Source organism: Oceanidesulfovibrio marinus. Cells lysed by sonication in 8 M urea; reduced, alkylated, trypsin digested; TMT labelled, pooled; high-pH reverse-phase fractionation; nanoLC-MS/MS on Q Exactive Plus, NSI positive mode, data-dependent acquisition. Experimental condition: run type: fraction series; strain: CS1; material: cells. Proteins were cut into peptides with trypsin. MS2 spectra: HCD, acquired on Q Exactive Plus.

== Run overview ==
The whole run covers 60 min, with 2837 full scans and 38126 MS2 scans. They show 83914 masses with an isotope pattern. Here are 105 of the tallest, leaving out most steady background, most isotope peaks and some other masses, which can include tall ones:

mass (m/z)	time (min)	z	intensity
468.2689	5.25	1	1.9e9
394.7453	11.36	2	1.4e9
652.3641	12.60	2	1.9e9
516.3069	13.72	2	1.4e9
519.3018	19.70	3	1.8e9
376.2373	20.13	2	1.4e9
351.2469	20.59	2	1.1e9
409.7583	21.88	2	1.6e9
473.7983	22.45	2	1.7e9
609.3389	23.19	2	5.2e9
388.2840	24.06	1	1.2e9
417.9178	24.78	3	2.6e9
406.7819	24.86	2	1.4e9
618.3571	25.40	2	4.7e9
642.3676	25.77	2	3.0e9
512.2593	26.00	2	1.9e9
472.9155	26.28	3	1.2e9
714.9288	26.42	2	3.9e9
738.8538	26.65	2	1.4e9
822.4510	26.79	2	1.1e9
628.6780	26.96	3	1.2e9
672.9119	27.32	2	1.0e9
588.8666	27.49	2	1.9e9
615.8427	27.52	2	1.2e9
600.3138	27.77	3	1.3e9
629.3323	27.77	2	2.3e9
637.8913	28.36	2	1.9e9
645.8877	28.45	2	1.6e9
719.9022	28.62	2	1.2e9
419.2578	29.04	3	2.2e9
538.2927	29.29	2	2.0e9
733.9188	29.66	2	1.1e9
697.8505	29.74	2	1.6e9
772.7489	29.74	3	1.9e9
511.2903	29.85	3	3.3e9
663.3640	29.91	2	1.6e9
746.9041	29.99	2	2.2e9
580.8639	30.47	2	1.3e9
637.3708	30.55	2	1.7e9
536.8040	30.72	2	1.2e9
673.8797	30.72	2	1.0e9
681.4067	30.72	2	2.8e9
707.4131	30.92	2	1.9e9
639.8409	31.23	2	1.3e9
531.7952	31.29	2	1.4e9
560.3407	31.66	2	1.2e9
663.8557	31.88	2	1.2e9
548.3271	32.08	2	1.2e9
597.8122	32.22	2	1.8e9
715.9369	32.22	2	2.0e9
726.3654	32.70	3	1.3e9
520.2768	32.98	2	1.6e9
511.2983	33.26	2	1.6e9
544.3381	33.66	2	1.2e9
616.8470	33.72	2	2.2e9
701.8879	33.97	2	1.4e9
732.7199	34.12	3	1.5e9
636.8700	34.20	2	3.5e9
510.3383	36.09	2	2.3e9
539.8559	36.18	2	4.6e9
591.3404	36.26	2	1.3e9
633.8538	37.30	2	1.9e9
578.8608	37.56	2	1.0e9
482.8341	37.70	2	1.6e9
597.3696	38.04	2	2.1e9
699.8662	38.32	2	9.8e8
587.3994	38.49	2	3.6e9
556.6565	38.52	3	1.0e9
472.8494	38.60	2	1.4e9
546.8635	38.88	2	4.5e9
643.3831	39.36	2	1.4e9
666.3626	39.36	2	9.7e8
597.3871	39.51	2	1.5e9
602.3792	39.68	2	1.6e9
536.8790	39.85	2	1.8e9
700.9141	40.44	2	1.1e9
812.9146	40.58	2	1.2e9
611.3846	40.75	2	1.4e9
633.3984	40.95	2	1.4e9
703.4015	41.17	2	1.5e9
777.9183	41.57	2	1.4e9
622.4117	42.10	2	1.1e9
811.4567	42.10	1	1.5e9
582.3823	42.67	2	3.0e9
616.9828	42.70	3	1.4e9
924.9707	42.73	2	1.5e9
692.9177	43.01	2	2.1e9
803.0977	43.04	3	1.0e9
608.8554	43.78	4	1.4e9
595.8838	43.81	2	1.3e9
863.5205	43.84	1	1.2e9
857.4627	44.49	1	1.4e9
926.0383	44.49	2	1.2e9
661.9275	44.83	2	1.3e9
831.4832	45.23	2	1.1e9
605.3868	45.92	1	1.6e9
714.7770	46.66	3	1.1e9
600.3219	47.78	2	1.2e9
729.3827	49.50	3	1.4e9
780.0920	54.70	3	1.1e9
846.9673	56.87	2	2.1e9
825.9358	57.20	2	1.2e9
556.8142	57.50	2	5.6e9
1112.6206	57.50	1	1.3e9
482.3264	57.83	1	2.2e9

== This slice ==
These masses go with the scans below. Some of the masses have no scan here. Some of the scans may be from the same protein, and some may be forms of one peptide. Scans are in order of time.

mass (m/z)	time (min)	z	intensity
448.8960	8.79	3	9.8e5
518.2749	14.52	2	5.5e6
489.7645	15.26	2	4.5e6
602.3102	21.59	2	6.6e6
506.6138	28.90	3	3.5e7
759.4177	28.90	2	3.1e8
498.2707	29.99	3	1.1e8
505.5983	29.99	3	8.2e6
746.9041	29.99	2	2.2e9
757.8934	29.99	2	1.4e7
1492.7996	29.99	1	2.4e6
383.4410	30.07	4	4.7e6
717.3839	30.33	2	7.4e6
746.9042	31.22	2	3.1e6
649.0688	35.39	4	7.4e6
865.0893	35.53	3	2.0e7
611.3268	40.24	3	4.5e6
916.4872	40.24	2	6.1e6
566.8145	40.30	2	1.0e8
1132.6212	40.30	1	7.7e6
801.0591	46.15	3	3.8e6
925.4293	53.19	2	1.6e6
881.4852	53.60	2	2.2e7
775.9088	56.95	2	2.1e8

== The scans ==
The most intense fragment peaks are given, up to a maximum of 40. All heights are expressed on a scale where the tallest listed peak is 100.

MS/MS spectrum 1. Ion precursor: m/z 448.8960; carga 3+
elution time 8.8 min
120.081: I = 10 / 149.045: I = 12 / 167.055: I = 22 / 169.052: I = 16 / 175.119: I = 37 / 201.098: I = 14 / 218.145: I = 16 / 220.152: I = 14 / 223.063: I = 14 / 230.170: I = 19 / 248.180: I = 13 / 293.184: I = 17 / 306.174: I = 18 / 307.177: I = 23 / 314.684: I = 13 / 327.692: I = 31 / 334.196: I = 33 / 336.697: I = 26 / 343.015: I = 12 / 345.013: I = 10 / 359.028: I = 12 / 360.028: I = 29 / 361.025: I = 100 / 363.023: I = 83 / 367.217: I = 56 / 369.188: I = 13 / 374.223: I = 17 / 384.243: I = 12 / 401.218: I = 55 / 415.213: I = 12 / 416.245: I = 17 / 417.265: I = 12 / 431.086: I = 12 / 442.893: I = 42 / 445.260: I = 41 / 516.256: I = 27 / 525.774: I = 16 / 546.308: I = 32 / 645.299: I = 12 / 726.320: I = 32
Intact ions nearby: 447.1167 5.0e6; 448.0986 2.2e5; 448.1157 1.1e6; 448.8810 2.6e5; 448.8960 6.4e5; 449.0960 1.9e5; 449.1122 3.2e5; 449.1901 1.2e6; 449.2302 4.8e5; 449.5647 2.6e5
Peaks accounted for: -
Candidates: no reliable match

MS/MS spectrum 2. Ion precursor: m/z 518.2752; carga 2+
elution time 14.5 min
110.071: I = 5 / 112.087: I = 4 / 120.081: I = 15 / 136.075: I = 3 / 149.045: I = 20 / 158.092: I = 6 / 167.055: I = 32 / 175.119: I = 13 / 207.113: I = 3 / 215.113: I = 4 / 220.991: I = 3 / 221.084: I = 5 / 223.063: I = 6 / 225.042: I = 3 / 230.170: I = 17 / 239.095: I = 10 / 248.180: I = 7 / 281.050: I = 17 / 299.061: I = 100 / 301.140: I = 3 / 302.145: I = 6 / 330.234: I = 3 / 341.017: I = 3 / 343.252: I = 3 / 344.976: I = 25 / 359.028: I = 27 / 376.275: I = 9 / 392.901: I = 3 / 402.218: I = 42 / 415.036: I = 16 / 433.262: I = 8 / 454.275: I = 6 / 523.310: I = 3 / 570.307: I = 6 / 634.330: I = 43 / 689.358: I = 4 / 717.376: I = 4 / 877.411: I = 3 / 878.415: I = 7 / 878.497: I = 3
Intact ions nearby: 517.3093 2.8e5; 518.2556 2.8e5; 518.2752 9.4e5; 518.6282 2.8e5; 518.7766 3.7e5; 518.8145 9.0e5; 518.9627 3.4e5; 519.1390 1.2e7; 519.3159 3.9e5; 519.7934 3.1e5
Peaks accounted for: 175.119: y(1), 634.330: y(6), 402.218: b(2), 570.307: b(4), 717.376: b(5), 158.092: y(1)-17, 215.113: y(2)-17, 302.145: y(3)-17, 112.087: imm(R-17), 120.081: imm(F), 230.170: whole tag
Candidates:
1. (tmt)-GDPAFSGR, 98%

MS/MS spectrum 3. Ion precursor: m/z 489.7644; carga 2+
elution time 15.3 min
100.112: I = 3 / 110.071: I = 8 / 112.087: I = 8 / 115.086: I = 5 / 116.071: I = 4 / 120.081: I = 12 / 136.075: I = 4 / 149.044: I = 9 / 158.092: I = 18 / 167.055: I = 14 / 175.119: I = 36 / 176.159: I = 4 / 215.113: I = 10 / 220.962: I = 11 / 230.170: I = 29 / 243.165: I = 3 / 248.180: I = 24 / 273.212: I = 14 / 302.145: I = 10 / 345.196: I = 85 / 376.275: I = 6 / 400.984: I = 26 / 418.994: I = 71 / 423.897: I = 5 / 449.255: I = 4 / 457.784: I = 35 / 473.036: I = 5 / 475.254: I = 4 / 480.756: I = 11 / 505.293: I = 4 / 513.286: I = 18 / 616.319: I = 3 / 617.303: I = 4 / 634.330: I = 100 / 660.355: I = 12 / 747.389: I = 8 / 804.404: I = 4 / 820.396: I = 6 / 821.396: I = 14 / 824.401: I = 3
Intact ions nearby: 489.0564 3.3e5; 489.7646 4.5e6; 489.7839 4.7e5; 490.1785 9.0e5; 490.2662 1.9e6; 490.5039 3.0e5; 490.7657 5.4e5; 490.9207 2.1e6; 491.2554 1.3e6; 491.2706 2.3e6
Relative to scan 2, the neutral mass is about 57.02 Da lighter. The peaks in common include scan 2's y(1) and y(6). Moved by the same mass: that scan's b(2) to 345.196 (b(1) here), b(4) to 513.286 (b(3) here), b(5) to 660.355 (b(4) here).
Peaks accounted for: 175.119: y(1), 634.330: y(6), 345.196: b(1), 513.286: b(3), 660.355: b(4), 747.389: b(5), 804.404: b(6), 158.092: y(1)-17, 215.113: y(2)-17, 302.145: y(3)-17, 616.319: y(6)-18, 617.303: y(6)-17, 480.756: precursor-18^2+, 112.087: imm(R-17), 120.081: imm(F), 230.170: whole tag
Candidates:
1. (tmt)-DPAFSGR, 95%

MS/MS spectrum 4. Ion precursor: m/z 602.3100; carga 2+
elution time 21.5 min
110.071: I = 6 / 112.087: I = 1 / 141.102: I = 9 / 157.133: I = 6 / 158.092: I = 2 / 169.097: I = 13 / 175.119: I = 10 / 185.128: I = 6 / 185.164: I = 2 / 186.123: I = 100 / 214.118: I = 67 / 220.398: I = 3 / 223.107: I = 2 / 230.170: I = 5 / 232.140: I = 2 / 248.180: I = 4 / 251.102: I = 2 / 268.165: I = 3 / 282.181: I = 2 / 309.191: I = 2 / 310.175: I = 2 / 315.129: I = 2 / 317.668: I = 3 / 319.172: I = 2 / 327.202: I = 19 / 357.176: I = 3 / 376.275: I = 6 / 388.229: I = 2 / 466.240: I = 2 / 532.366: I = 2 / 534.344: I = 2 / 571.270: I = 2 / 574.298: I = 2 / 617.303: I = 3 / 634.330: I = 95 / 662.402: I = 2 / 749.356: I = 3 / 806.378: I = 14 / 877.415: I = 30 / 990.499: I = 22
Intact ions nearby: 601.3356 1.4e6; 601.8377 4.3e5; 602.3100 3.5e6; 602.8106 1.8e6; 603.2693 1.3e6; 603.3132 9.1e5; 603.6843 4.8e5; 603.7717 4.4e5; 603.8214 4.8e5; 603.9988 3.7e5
Peaks accounted for: 175.119: y(1), 232.140: y(2), 319.172: y(3), 466.240: y(4), 634.330: y(6), 317.668: y(6)^2+, 749.356: y(7), 806.378: y(8), 877.415: y(9), 990.499: y(10), 214.118: b(2), 327.202: b(3), 158.092: y(1)-17, 617.303: y(6)-17, 309.191: b(3)-18, 310.175: b(3)-17, 186.123: a(2), 141.102: int(PA-28), 157.133: int(IA-28), 169.097: int(PA), 185.128: int(IA), 357.176: int(IAGD), 112.087: imm(R-17)
Candidates:
1. NVIAGDPAFSGR, 99%

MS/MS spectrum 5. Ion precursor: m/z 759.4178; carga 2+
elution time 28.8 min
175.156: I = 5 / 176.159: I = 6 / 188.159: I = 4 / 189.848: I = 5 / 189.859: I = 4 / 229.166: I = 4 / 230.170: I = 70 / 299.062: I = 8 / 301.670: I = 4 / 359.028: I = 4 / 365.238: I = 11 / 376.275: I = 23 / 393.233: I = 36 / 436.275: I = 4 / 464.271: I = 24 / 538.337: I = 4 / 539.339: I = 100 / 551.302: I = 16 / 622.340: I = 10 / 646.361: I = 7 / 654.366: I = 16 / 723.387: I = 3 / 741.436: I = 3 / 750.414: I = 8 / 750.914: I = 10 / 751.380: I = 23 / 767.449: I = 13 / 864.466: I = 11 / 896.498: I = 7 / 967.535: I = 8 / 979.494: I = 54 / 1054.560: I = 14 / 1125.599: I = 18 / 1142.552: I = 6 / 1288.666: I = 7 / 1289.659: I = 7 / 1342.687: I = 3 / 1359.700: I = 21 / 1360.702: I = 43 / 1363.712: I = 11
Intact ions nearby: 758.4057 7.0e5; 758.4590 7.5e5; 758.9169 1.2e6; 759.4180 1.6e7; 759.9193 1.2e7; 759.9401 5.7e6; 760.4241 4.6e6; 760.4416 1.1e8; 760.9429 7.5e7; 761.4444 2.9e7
Peaks accounted for: 376.275: y(1), 539.339: y(2), 654.366: y(3), 767.449: y(4), 896.498: y(5), 967.535: y(6), 1054.560: y(7), 1125.599: y(8), 393.233: b(1), 464.271: b(2), 551.302: b(3), 622.340: b(4), 751.380: b(5), 864.466: b(6), 979.494: b(7), 1142.552: b(8), 365.238: a(1), 436.275: a(2), 723.387: a(5), 750.414: precursor-18^2+, 230.170: whole tag, 750.914: precursor-18^2+ isotope
Candidates:
1. (tmt)-YASAEIDYK(tmt), 99%

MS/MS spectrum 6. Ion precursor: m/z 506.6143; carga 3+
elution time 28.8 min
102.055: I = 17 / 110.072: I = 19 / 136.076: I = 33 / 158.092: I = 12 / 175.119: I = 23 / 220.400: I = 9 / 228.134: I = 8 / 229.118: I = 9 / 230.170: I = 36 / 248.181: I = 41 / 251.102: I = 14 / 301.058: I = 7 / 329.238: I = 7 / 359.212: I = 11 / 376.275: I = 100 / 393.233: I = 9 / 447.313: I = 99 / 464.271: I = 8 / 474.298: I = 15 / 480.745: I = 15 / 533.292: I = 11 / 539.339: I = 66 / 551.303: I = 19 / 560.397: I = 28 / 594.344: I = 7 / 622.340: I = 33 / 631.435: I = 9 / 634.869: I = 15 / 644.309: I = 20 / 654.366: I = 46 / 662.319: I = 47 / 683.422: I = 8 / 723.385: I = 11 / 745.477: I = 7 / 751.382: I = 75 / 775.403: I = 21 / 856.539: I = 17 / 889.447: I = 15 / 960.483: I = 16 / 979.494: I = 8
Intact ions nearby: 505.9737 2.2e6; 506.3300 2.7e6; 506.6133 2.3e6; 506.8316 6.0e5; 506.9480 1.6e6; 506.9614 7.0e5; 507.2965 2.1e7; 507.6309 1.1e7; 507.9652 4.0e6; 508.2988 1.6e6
The same neutral mass as scan 5, at another charge and at about the same time. The peaks in common include that scan's b(2), b(3), b(4), b(5), b(7), y(1), y(2) and y(3).
Peaks accounted for: 376.275: y(1), 539.339: y(2), 654.366: y(3), 393.233: b(1), 464.271: b(2), 551.303: b(3), 622.340: b(4), 751.382: b(5), 979.494: b(7), 533.292: b(3)-18, 594.344: a(4), 723.385: a(5), 229.118: int(ID), 102.055: imm(E), 136.076: imm(Y), 230.170: whole tag
Candidates:
1. (tmt)-YASAEIDYK(tmt), 99%

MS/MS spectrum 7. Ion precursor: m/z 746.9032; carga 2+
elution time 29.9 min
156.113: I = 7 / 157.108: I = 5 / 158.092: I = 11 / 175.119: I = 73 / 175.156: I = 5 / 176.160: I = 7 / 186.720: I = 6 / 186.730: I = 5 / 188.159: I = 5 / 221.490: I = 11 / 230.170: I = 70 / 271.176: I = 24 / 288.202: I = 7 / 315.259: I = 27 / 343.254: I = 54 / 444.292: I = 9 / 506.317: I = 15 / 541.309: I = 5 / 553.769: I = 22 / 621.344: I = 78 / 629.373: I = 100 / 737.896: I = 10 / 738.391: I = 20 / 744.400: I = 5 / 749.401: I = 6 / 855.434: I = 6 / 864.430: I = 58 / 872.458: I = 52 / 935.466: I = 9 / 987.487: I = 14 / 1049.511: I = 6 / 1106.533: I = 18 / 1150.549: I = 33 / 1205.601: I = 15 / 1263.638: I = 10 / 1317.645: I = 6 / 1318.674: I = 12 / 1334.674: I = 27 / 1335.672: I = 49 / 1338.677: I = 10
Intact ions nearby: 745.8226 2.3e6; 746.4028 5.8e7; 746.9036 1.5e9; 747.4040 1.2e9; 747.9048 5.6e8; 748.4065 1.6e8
Peaks accounted for: 175.119: y(1), 288.202: y(2), 444.292: y(4), 629.373: y(6), 744.400: y(7), 872.458: y(8), 987.487: y(9), 1150.549: y(10), 343.254: b(1), 506.317: b(2), 621.344: b(3), 749.401: b(4), 864.430: b(5), 935.466: b(6), 1049.511: b(7), 1106.533: b(8), 1205.601: b(9), 1318.674: b(10), 157.108: y(1)-18, 158.092: y(1)-17, 271.176: y(2)-17, 541.309: y(5)-17, 855.434: y(8)-17, 315.259: a(1), 737.896: precursor-18^2+, 738.391: precursor-17^2+, 230.170: whole tag
Candidates:
1. (tmt)-LYDQDANGVLR, 99%

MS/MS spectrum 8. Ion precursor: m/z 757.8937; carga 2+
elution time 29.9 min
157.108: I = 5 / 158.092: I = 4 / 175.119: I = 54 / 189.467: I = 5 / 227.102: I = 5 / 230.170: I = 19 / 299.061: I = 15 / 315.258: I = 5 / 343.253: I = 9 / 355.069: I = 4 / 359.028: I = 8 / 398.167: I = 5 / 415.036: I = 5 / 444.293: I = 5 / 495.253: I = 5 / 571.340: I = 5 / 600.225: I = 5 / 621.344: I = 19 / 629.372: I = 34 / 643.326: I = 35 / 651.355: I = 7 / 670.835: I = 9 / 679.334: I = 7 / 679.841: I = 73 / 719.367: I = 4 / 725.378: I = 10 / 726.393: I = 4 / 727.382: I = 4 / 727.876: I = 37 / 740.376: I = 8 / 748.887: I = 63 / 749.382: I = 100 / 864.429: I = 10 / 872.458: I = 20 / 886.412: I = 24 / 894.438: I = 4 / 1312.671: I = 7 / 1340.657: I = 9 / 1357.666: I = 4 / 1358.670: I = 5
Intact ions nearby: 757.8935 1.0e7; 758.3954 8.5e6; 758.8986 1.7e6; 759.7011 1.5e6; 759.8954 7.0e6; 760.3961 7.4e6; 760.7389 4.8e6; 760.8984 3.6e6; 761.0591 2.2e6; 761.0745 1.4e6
Against scan 7, this peptide measures about 21.98 Da heavier. Shared peaks include scan 7's b(1), y(1), y(4), y(6) and y(8). Moved by the same mass: scan 7's b(3) to 643.326, b(5) to 886.412, b(10) to 1340.657.
Peaks accounted for: 175.119: y(1), 444.293: y(4), 629.372: y(6), 872.458: y(8), 343.253: b(1), 643.326: b(3), 886.412: b(5), 1340.657: b(10), 157.108: y(1)-18, 158.092: y(1)-17, 726.393: y(7)-18, 315.258: a(1), 1312.671: a(10), 748.887: precursor-18^2+, 749.382: precursor-17^2+, 230.170: whole tag
Candidates:
1. (tmt)-LYDQDANGVLR, carrying a sodium ion in place of a proton (+21.982 Da) at an undetermined site, 90%

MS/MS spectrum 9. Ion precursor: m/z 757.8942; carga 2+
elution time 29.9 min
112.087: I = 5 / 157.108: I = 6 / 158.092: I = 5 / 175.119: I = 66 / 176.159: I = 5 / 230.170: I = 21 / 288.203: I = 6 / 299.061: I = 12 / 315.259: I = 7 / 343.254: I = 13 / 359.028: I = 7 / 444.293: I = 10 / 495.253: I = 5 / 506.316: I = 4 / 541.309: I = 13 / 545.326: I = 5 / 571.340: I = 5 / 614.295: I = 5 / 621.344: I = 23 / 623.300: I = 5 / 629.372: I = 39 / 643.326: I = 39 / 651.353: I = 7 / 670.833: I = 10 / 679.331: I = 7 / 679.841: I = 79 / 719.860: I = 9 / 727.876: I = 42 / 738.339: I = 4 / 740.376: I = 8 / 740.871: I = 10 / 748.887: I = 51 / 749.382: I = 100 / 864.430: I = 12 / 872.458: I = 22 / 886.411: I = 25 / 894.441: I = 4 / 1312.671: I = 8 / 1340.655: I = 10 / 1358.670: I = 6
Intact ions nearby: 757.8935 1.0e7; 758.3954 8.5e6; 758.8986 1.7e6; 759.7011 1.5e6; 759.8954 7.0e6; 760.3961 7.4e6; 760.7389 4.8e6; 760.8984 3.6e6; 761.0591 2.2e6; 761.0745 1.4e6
The same precursor as scan 8 and at about the same time. Recurring here: that scan's b(1), b(3), b(5), b(10), y(1), y(4), y(6) and y(8).
Peaks accounted for: 175.119: y(1), 288.203: y(2), 444.293: y(4), 629.372: y(6), 872.458: y(8), 343.254: b(1), 506.316: b(2), 643.326: b(3), 886.411: b(5), 1340.655: b(10), 157.108: y(1)-18, 158.092: y(1)-17, 541.309: y(5)-17, 315.259: a(1), 1312.671: a(10), 748.887: precursor-18^2+, 749.382: precursor-17^2+, 112.087: imm(R-17), 230.170: whole tag
Candidates:
1. (tmt)-LYDQDANGVLR with a sodium ion in place of a proton (+21.982 Da) (unlocalised), 90%

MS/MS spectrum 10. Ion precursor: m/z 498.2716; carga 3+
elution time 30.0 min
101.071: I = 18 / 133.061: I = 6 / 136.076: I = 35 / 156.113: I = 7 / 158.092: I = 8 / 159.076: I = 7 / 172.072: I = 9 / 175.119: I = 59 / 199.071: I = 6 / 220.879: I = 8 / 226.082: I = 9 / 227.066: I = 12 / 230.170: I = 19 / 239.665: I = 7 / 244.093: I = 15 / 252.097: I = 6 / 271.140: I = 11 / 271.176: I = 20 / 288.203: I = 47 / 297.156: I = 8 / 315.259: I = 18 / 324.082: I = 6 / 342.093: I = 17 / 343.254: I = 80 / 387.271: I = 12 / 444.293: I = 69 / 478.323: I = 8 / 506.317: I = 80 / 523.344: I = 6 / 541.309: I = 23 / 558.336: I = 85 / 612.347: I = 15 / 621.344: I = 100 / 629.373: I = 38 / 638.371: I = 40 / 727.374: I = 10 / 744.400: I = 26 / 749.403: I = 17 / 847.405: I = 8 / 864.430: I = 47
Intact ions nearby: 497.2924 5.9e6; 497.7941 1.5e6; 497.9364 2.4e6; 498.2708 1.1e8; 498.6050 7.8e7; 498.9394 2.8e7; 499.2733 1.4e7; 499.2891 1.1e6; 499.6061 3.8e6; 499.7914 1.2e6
The same neutral mass as scan 7, at another charge and at about the same time. Recurring here: that scan's b(3), b(4), b(5), y(1), y(2), y(4), y(6) and y(7).
Peaks accounted for: 175.119: y(1), 288.203: y(2), 387.271: y(3), 444.293: y(4), 558.336: y(5), 629.373: y(6), 744.400: y(7), 343.254: b(1), 506.317: b(2), 621.344: b(3), 749.403: b(4), 864.430: b(5), 158.092: y(1)-17, 271.176: y(2)-17, 541.309: y(5)-17, 612.347: y(6)-17, 727.374: y(7)-17, 847.405: b(5)-17, 315.259: a(1), 478.323: a(2), 172.072: int(NG), 244.093: int(DQ), 271.140: int(NGV), 101.071: imm(Q), 136.076: imm(Y), 230.170: whole tag
Candidates:
1. (tmt)-LYDQDANGVLR, 99%

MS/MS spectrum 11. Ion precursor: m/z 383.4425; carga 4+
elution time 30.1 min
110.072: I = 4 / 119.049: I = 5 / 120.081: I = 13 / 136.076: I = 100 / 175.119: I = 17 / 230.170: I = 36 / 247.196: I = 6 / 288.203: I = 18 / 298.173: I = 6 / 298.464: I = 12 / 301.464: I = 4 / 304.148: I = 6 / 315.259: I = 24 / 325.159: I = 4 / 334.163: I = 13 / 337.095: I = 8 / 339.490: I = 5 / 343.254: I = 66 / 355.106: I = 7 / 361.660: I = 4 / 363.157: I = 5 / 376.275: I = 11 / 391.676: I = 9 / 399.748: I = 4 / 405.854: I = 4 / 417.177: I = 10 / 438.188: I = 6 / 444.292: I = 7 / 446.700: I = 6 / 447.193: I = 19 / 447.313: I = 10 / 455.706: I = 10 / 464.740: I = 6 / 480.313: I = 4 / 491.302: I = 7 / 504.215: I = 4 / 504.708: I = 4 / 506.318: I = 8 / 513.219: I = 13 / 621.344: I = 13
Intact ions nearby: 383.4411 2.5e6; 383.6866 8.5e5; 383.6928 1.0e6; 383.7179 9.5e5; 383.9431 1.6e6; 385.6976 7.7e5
Relative to scan 10, this peptide measures about 37.95 Da heavier. Shared peaks include that scan's b(1), b(2), b(3), y(1), y(2) and y(4).
Peaks accounted for: 175.119: y(1), 288.203: y(2), 444.292: y(4), 391.676: y(7)^2+, 455.706: y(8)^2+, 513.219: y(9)^2+, 343.254: b(1), 506.318: b(2), 621.344: b(3), 446.700: y(8)-18^2+, 447.193: y(8)-17^2+, 504.215: y(9)-18^2+, 504.708: y(9)-17^2+, 315.259: a(1), 136.076: imm(Y), 230.170: whole tag
Candidates:
1. (tmt)-LYDQDANGVLR with a calcium ion in place of two protons (+37.947 Da) (unlocalised), 90%

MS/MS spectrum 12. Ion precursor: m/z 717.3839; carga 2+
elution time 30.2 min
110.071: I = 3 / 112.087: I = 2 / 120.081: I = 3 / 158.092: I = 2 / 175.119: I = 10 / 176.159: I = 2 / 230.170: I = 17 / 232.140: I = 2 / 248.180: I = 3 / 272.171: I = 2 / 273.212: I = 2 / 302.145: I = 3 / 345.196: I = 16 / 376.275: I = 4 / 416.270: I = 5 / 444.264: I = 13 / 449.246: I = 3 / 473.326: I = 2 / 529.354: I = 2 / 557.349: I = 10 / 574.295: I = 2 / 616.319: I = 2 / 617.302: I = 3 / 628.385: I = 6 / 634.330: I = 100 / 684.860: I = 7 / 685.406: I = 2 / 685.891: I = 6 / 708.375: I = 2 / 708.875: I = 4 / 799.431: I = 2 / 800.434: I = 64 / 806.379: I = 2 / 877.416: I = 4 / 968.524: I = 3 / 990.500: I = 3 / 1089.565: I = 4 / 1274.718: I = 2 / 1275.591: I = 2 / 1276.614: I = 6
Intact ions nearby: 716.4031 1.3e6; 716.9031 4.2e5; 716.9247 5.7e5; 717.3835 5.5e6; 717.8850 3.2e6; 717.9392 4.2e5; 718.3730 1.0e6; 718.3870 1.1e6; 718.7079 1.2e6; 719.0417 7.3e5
Against scan 4, this peptide measures about 230.15 Da heavier. The peaks in common include that scan's y(1), y(2), y(6), y(8), y(9) and y(10). Moved by the same mass: that scan's b(2) to 444.264, b(3) to 557.349.
Peaks accounted for: 175.119: y(1), 232.140: y(2), 634.330: y(6), 806.379: y(8), 877.416: y(9), 990.500: y(10), 1089.565: y(11), 345.196: b(1), 444.264: b(2), 557.349: b(3), 628.385: b(4), 685.406: b(5), 800.434: b(6), 968.524: b(8), 158.092: y(1)-17, 302.145: y(3)-17, 616.319: y(6)-18, 617.302: y(6)-17, 416.270: a(2), 529.354: a(3), 708.375: precursor-18^2+, 708.875: precursor-17^2+, 112.087: imm(R-17), 120.081: imm(F), 230.170: whole tag
Candidates:
1. (tmt)-N(deam)VIAGDPAFSGR, 99%

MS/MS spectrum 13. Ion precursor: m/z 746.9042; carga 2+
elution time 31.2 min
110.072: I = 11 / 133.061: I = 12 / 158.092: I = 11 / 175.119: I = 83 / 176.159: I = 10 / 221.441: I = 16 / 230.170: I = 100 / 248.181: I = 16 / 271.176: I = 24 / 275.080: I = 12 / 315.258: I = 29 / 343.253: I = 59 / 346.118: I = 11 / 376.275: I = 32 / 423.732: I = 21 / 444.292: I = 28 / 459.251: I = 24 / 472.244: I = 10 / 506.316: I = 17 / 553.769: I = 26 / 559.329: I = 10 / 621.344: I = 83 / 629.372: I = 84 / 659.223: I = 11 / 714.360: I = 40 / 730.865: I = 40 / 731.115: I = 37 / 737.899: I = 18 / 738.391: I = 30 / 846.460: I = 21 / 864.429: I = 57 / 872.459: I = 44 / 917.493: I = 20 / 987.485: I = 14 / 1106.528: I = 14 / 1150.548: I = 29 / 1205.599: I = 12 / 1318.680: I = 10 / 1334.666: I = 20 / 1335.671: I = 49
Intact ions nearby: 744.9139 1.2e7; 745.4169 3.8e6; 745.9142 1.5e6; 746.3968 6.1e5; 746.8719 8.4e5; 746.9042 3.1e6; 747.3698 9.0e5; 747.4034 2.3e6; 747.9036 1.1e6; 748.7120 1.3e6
The same neutral mass as scan 10, in a different charge state. The peaks in common include scan 10's b(1), b(2), b(3), b(5), y(1), y(4) and y(6).
Peaks accounted for: 175.119: y(1), 444.292: y(4), 629.372: y(6), 872.459: y(8), 987.485: y(9), 1150.548: y(10), 343.253: b(1), 506.316: b(2), 621.344: b(3), 864.429: b(5), 1106.528: b(8), 1205.599: b(9), 1318.680: b(10), 158.092: y(1)-17, 271.176: y(2)-17, 315.258: a(1), 737.899: precursor-18^2+, 738.391: precursor-17^2+, 230.170: whole tag
Candidates:
1. (tmt)-LYDQDANGVLR, 99%

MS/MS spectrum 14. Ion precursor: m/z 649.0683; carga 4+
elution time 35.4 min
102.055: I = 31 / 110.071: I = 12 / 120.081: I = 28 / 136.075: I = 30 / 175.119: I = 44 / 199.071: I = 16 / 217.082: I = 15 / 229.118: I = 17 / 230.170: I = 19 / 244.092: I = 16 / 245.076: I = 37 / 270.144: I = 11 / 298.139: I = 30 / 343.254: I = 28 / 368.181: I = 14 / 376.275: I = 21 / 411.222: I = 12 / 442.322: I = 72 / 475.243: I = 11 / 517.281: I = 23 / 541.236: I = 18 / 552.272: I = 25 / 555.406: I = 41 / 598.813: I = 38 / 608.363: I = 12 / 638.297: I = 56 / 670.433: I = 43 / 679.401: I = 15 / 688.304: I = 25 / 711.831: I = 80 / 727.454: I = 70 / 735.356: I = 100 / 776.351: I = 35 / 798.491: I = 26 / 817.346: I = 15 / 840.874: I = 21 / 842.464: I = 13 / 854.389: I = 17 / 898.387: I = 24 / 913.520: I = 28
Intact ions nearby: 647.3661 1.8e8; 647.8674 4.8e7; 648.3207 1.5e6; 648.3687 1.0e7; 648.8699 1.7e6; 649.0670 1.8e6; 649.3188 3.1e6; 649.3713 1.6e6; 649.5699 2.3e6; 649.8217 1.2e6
Peaks accounted for: 175.119: y(1), 475.243: y(3), 735.356: y(5), 368.181: y(5)^2+, 552.272: y(8)^2+, 711.831: y(11)^2+, 776.351: y(12)^2+, 840.874: y(13)^2+, 898.387: y(14)^2+, 343.254: b(1), 442.322: b(2), 555.406: b(3), 670.433: b(4), 727.454: b(5), 798.491: b(6), 913.520: b(7), 217.082: int(DE-28), 229.118: int(LD), 244.092: int(DGA), 245.076: int(DE), 102.055: imm(E), 110.071: imm(H), 120.081: imm(F), 136.075: imm(Y), 230.170: whole tag
Candidates:
1. (tmt)-IVLDGADEEFGDRPDPYYHR, 99%

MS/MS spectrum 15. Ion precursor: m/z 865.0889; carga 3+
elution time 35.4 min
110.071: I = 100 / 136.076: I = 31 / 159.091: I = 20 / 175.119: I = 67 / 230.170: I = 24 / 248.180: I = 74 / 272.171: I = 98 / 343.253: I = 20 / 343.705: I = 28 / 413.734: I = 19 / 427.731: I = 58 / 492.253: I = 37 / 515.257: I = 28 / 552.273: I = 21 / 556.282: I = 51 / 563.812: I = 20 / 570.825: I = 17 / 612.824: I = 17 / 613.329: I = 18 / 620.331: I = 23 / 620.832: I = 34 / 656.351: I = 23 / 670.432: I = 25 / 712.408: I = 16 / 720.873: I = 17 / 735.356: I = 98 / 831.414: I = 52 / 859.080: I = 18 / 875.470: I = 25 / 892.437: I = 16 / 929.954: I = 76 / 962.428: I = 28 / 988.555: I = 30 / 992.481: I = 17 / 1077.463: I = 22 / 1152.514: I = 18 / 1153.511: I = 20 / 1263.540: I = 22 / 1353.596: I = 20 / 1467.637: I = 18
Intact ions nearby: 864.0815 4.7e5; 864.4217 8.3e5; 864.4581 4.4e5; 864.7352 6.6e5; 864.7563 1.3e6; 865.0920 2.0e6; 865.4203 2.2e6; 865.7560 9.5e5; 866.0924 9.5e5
The same neutral mass as scan 14, in a different charge state and at about the same time. Shared peaks include that scan's b(1), b(4), y(1), y(5) and y(8)^2+.
Peaks accounted for: 175.119: y(1), 735.356: y(5), 552.273: y(8)^2+, 343.253: b(1), 670.432: b(4), 929.954: b(15)^2+, 859.080: precursor-18^3+, 110.071: imm(H), 136.076: imm(Y), 230.170: whole tag
Candidates:
1. (tmt)-IVLDGADEEFGDRPDPYYHR, 90%

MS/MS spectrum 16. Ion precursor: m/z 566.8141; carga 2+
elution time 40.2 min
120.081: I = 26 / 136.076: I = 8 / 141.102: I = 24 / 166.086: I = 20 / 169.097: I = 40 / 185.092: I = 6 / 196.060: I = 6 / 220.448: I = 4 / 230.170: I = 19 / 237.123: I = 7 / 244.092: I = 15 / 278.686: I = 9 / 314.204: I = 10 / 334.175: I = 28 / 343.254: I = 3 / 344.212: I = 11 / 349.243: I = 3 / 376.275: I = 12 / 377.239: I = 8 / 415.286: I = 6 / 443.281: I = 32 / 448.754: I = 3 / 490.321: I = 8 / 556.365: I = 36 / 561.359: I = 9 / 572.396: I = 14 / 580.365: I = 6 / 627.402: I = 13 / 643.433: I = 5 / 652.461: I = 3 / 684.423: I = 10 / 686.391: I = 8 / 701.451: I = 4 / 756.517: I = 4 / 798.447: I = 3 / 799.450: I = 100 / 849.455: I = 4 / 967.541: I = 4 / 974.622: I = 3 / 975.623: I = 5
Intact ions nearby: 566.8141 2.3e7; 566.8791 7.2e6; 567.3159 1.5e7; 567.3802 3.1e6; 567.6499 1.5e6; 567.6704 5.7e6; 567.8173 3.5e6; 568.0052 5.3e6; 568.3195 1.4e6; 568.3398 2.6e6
Peaks accounted for: 166.086: y(1), 237.123: y(2), 334.175: y(3), 344.212: b(1), 443.281: b(2), 556.365: b(3), 627.402: b(4), 684.423: b(5), 799.450: b(6), 967.541: b(8), 415.286: a(2), 141.102: int(PA-28), 169.097: int(PA), 244.092: int(AGD), 120.081: imm(F), 230.170: whole tag
Candidates:
1. (tmt)-NVIAGDPAF, 99%

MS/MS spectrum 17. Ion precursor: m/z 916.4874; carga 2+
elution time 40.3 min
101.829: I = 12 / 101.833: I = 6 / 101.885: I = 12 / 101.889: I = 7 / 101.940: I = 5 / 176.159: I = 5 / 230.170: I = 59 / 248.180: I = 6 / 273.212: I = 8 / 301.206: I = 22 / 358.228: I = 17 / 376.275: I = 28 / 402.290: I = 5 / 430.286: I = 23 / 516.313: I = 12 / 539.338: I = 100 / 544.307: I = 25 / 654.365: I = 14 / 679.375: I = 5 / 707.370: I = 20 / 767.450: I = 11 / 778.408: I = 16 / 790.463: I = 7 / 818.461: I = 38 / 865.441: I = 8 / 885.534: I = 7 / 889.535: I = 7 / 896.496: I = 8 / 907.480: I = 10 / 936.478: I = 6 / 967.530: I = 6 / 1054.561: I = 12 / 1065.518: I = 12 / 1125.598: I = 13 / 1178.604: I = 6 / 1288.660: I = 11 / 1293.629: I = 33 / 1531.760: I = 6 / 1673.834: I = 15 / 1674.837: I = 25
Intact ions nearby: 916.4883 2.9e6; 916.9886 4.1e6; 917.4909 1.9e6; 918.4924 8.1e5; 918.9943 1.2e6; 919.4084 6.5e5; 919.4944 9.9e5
Relative to scan 6, the neutral mass is about 314.14 Da heavier. The peaks in common include scan 6's y(1), y(2) and y(3). Shifted by that mass: scan 6's b(1) to 707.370 (b(4) here), b(2) to 778.408 (b(5) here), b(3) to 865.441 (b(6) here), b(4) to 936.478 (b(7) here), b(5) to 1065.518 (b(8) here).
Peaks accounted for: 376.275: y(1), 539.338: y(2), 654.365: y(3), 767.450: y(4), 896.496: y(5), 967.530: y(6), 1054.561: y(7), 1125.598: y(8), 1288.660: y(9), 1531.760: y(11), 301.206: b(1), 358.228: b(2), 544.307: b(3), 707.370: b(4), 778.408: b(5), 865.441: b(6), 936.478: b(7), 1065.518: b(8), 1178.604: b(9), 1293.629: b(10), 273.212: a(1), 516.313: a(3), 679.375: a(4), 907.480: precursor-18^2+, 230.170: whole tag
Candidates:
1. (tmt)-AGWYASAEIDYK(tmt), 99%

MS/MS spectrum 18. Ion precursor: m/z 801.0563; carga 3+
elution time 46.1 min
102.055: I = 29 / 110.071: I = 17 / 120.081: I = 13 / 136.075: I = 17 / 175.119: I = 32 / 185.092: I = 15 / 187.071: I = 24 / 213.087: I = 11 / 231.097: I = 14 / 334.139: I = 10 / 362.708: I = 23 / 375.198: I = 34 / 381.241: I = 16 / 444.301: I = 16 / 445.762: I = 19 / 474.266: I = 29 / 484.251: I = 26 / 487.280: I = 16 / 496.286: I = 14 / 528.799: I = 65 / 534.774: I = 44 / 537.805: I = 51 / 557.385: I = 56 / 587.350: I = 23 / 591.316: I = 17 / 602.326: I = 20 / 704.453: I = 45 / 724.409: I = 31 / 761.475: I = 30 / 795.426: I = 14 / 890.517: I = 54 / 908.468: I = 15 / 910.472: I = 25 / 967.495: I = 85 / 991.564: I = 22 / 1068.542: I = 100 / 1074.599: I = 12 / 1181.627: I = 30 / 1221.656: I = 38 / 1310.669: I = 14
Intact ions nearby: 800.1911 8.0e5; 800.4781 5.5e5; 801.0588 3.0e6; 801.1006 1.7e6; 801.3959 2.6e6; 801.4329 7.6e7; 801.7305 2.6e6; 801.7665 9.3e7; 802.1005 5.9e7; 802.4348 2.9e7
Peaks accounted for: 175.119: y(1), 102.055: imm(E), 136.075: imm(Y)
Candidates:
1. (tmt)-LYDQIGTYLDAAGPM(ox)DQER, 60%
2. (tmt)-M(ox)RSGELAGRC(cam)LINC(cam)HPDLG, 10%

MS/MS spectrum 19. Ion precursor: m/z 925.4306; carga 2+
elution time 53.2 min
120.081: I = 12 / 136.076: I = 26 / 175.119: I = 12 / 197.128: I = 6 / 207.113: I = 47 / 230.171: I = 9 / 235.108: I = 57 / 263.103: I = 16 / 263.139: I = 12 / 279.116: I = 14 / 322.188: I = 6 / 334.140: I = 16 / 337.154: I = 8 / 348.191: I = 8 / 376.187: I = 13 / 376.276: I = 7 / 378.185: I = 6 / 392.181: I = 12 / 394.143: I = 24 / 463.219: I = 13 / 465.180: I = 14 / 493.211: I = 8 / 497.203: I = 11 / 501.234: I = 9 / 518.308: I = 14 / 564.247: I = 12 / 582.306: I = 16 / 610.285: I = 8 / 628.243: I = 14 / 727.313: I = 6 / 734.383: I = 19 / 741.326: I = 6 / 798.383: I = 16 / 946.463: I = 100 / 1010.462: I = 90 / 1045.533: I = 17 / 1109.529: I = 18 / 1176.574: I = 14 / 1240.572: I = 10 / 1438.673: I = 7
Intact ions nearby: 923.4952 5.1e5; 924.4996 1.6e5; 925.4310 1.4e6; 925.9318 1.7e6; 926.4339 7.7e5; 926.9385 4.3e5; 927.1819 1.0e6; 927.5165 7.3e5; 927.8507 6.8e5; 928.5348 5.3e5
Peaks accounted for: 175.119: y(1), 322.188: y(2), 582.306: y(4), 798.383: y(6), 1010.462: y(8), 1109.529: y(9), 1240.572: y(10), 235.108: b(2), 348.191: b(3), 463.219: b(4), 610.285: b(5), 741.326: b(6), 518.308: y(4)-64, 734.383: y(6)-64, 946.463: y(8)-64, 1045.533: y(9)-64, 1176.574: y(10)-64, 1438.673: y(12)-64, 207.113: a(2), 197.128: int(VP), 263.103: int(DF), 279.116: int(FM), 376.187: int(IDF), 378.185: int(FMV), 392.181: int(YID), 394.143: int(DFM), 493.211: int(DFMV), 120.081: imm(F), 136.076: imm(Y)
Candidates:
1. AYIDFMVPDTDLM(ox)FR, 99%

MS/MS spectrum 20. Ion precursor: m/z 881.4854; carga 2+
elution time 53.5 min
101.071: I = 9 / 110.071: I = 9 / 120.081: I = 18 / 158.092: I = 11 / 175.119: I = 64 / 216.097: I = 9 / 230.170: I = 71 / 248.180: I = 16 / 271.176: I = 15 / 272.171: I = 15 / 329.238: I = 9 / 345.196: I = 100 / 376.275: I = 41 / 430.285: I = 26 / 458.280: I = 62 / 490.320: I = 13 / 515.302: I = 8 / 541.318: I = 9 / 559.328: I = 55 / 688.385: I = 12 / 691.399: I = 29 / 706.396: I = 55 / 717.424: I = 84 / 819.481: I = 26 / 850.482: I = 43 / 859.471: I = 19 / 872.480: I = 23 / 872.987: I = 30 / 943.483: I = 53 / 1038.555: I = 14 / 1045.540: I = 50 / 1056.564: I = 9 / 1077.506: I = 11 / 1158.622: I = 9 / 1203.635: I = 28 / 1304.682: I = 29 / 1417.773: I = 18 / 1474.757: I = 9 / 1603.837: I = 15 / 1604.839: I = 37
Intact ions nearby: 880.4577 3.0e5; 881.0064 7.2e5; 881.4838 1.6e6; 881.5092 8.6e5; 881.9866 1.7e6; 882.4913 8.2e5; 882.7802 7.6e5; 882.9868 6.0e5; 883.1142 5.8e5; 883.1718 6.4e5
Peaks accounted for: 175.119: y(1), 717.424: y(6), 943.483: y(8), 1056.564: y(9), 1203.635: y(10), 1304.682: y(11), 1417.773: y(12), 345.196: b(1), 458.280: b(2), 559.328: b(3), 706.396: b(4), 819.481: b(5), 1045.540: b(7), 1158.622: b(8), 1474.757: b(11), 158.092: y(1)-17, 271.176: y(2)-17, 1038.555: y(9)-18, 541.318: b(3)-18, 688.385: b(4)-18, 430.285: a(2), 872.480: precursor-18^2+, 216.097: int(SQ), 101.071: imm(Q), 120.081: imm(F), 230.170: whole tag, 872.987: precursor-18^2+ isotope
Candidates:
1. (tmt)-DLTFIED(-h2o)LTSQIR, 55%
2. (tmt)-DLTFIE(-h2o)DLTSQIR, 35%

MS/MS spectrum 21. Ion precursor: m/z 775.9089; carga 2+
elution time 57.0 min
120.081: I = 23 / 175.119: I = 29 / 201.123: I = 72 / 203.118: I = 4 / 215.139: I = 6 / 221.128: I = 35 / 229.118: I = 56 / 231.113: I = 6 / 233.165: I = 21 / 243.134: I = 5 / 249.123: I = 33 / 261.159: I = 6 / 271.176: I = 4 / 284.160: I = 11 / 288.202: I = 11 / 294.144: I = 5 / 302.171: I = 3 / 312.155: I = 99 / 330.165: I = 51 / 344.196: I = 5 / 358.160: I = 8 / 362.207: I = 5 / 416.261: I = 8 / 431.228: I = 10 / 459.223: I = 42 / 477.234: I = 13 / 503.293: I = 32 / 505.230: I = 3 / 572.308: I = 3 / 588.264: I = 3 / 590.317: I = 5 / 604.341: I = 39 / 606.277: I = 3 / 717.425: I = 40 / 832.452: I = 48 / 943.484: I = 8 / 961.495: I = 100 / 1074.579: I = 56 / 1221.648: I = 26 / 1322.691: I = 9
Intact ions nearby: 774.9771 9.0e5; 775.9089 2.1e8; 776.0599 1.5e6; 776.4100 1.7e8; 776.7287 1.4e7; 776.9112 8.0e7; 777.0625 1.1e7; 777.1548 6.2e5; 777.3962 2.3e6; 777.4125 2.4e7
Peaks accounted for: 175.119: y(1), 288.202: y(2), 416.261: y(3), 503.293: y(4), 604.341: y(5), 717.425: y(6), 832.452: y(7), 961.495: y(8), 1074.579: y(9), 1221.648: y(10), 1322.691: y(11), 229.118: b(2), 330.165: b(3), 477.234: b(4), 590.317: b(5), 271.176: y(2)-17, 943.484: y(8)-18, 312.155: b(3)-18, 459.223: b(4)-18, 572.308: b(5)-18, 201.123: a(2), 302.171: a(3), 215.139: int(LT), 221.128: int(TF-28), 231.113: int(TF-18), 233.165: int(FI-28), 243.134: int(IE), 249.123: int(TF), 261.159: int(FI), 344.196: int(LTF-18), 358.160: int(IED), 362.207: int(LTF), 505.230: int(FIED), 120.081: imm(F)
Candidates:
1. DLTFIEDLTSQIR, 99%

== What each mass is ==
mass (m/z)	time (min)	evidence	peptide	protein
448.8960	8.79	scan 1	no label	-
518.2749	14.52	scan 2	(tmt)-GDPAFSGR	Outer membrane homotrimeric porin (A0A6P1ZL49)
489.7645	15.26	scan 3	(tmt)-DPAFSGR	Outer membrane homotrimeric porin (A0A6P1ZL49)
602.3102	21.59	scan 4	NVIAGDPAFSGR	Outer membrane homotrimeric porin (A0A6P1ZL49)
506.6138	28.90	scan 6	(tmt)-YASAEIDYK(tmt)	Outer membrane homotrimeric porin (A0A6P1ZL49)
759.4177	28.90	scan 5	(tmt)-YASAEIDYK(tmt)	Outer membrane homotrimeric porin (A0A6P1ZL49)
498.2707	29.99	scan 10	(tmt)-LYDQDANGVLR	Outer membrane homotrimeric porin (A0A6P1ZL49)
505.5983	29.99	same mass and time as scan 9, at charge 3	(tmt)-LYDQDANGVLR with a sodium ion in place of a proton (+21.982 Da) (unlocalised)	Outer membrane homotrimeric porin (A0A6P1ZL49)
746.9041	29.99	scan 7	(tmt)-LYDQDANGVLR	Outer membrane homotrimeric porin (A0A6P1ZL49)
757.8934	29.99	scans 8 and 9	(tmt)-LYDQDANGVLR with a sodium ion in place of a proton (+21.982 Da); the site is not settled	Outer membrane homotrimeric porin (A0A6P1ZL49)
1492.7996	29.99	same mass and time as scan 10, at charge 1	(tmt)-LYDQDANGVLR	Outer membrane homotrimeric porin (A0A6P1ZL49)
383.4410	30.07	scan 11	(tmt)-LYDQDANGVLR, carrying a calcium ion in place of two protons (+37.947 Da) at an undetermined site	Outer membrane homotrimeric porin (A0A6P1ZL49)
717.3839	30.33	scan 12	(tmt)-N(deam)VIAGDPAFSGR	Outer membrane homotrimeric porin (A0A6P1ZL49)
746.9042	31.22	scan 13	(tmt)-LYDQDANGVLR	Outer membrane homotrimeric porin (A0A6P1ZL49)
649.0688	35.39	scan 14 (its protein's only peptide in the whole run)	(tmt)-IVLDGADEEFGDRPDPYYHR	Glycosyltransferase (A0A6P1ZMK6) (rests on one peptide)
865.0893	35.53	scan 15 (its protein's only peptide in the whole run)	(tmt)-IVLDGADEEFGDRPDPYYHR	Glycosyltransferase (A0A6P1ZMK6) (rests on one peptide)
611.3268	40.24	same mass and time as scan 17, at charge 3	(tmt)-AGWYASAEIDYK(tmt)	Outer membrane homotrimeric porin (A0A6P1ZL49)
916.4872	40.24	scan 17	(tmt)-AGWYASAEIDYK(tmt)	Outer membrane homotrimeric porin (A0A6P1ZL49)
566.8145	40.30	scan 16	(tmt)-NVIAGDPAF	Outer membrane homotrimeric porin (A0A6P1ZL49)
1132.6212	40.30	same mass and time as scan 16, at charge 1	(tmt)-NVIAGDPAF	Outer membrane homotrimeric porin (A0A6P1ZL49)
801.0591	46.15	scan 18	(tmt)-LYDQIGTYLDAAGPM(ox)DQER (uncertain)	amrB, if the peptide is right
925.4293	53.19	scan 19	AYIDFMVPDTDLM(ox)FR	Outer membrane homotrimeric porin (A0A6P1ZL49)
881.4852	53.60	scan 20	(tmt)-DLTFIED(-h2o)LTSQIR (site uncertain)	Outer membrane homotrimeric porin (A0A6P1ZL49)
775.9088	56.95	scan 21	DLTFIEDLTSQIR	Outer membrane homotrimeric porin (A0A6P1ZL49)

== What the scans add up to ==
- Scans 2, 3, 4, 5, 6, 7, 8, 9, 10, 11, 12, 13, 16, 17, 19, 20 and 21: 9 peptides of Outer membrane homotrimeric porin (DQK91_00960, A0A6P1ZL49). These scans cover residues 114-128, 172-182, 219-230, 316-327 and 397-409 of its 534 residues.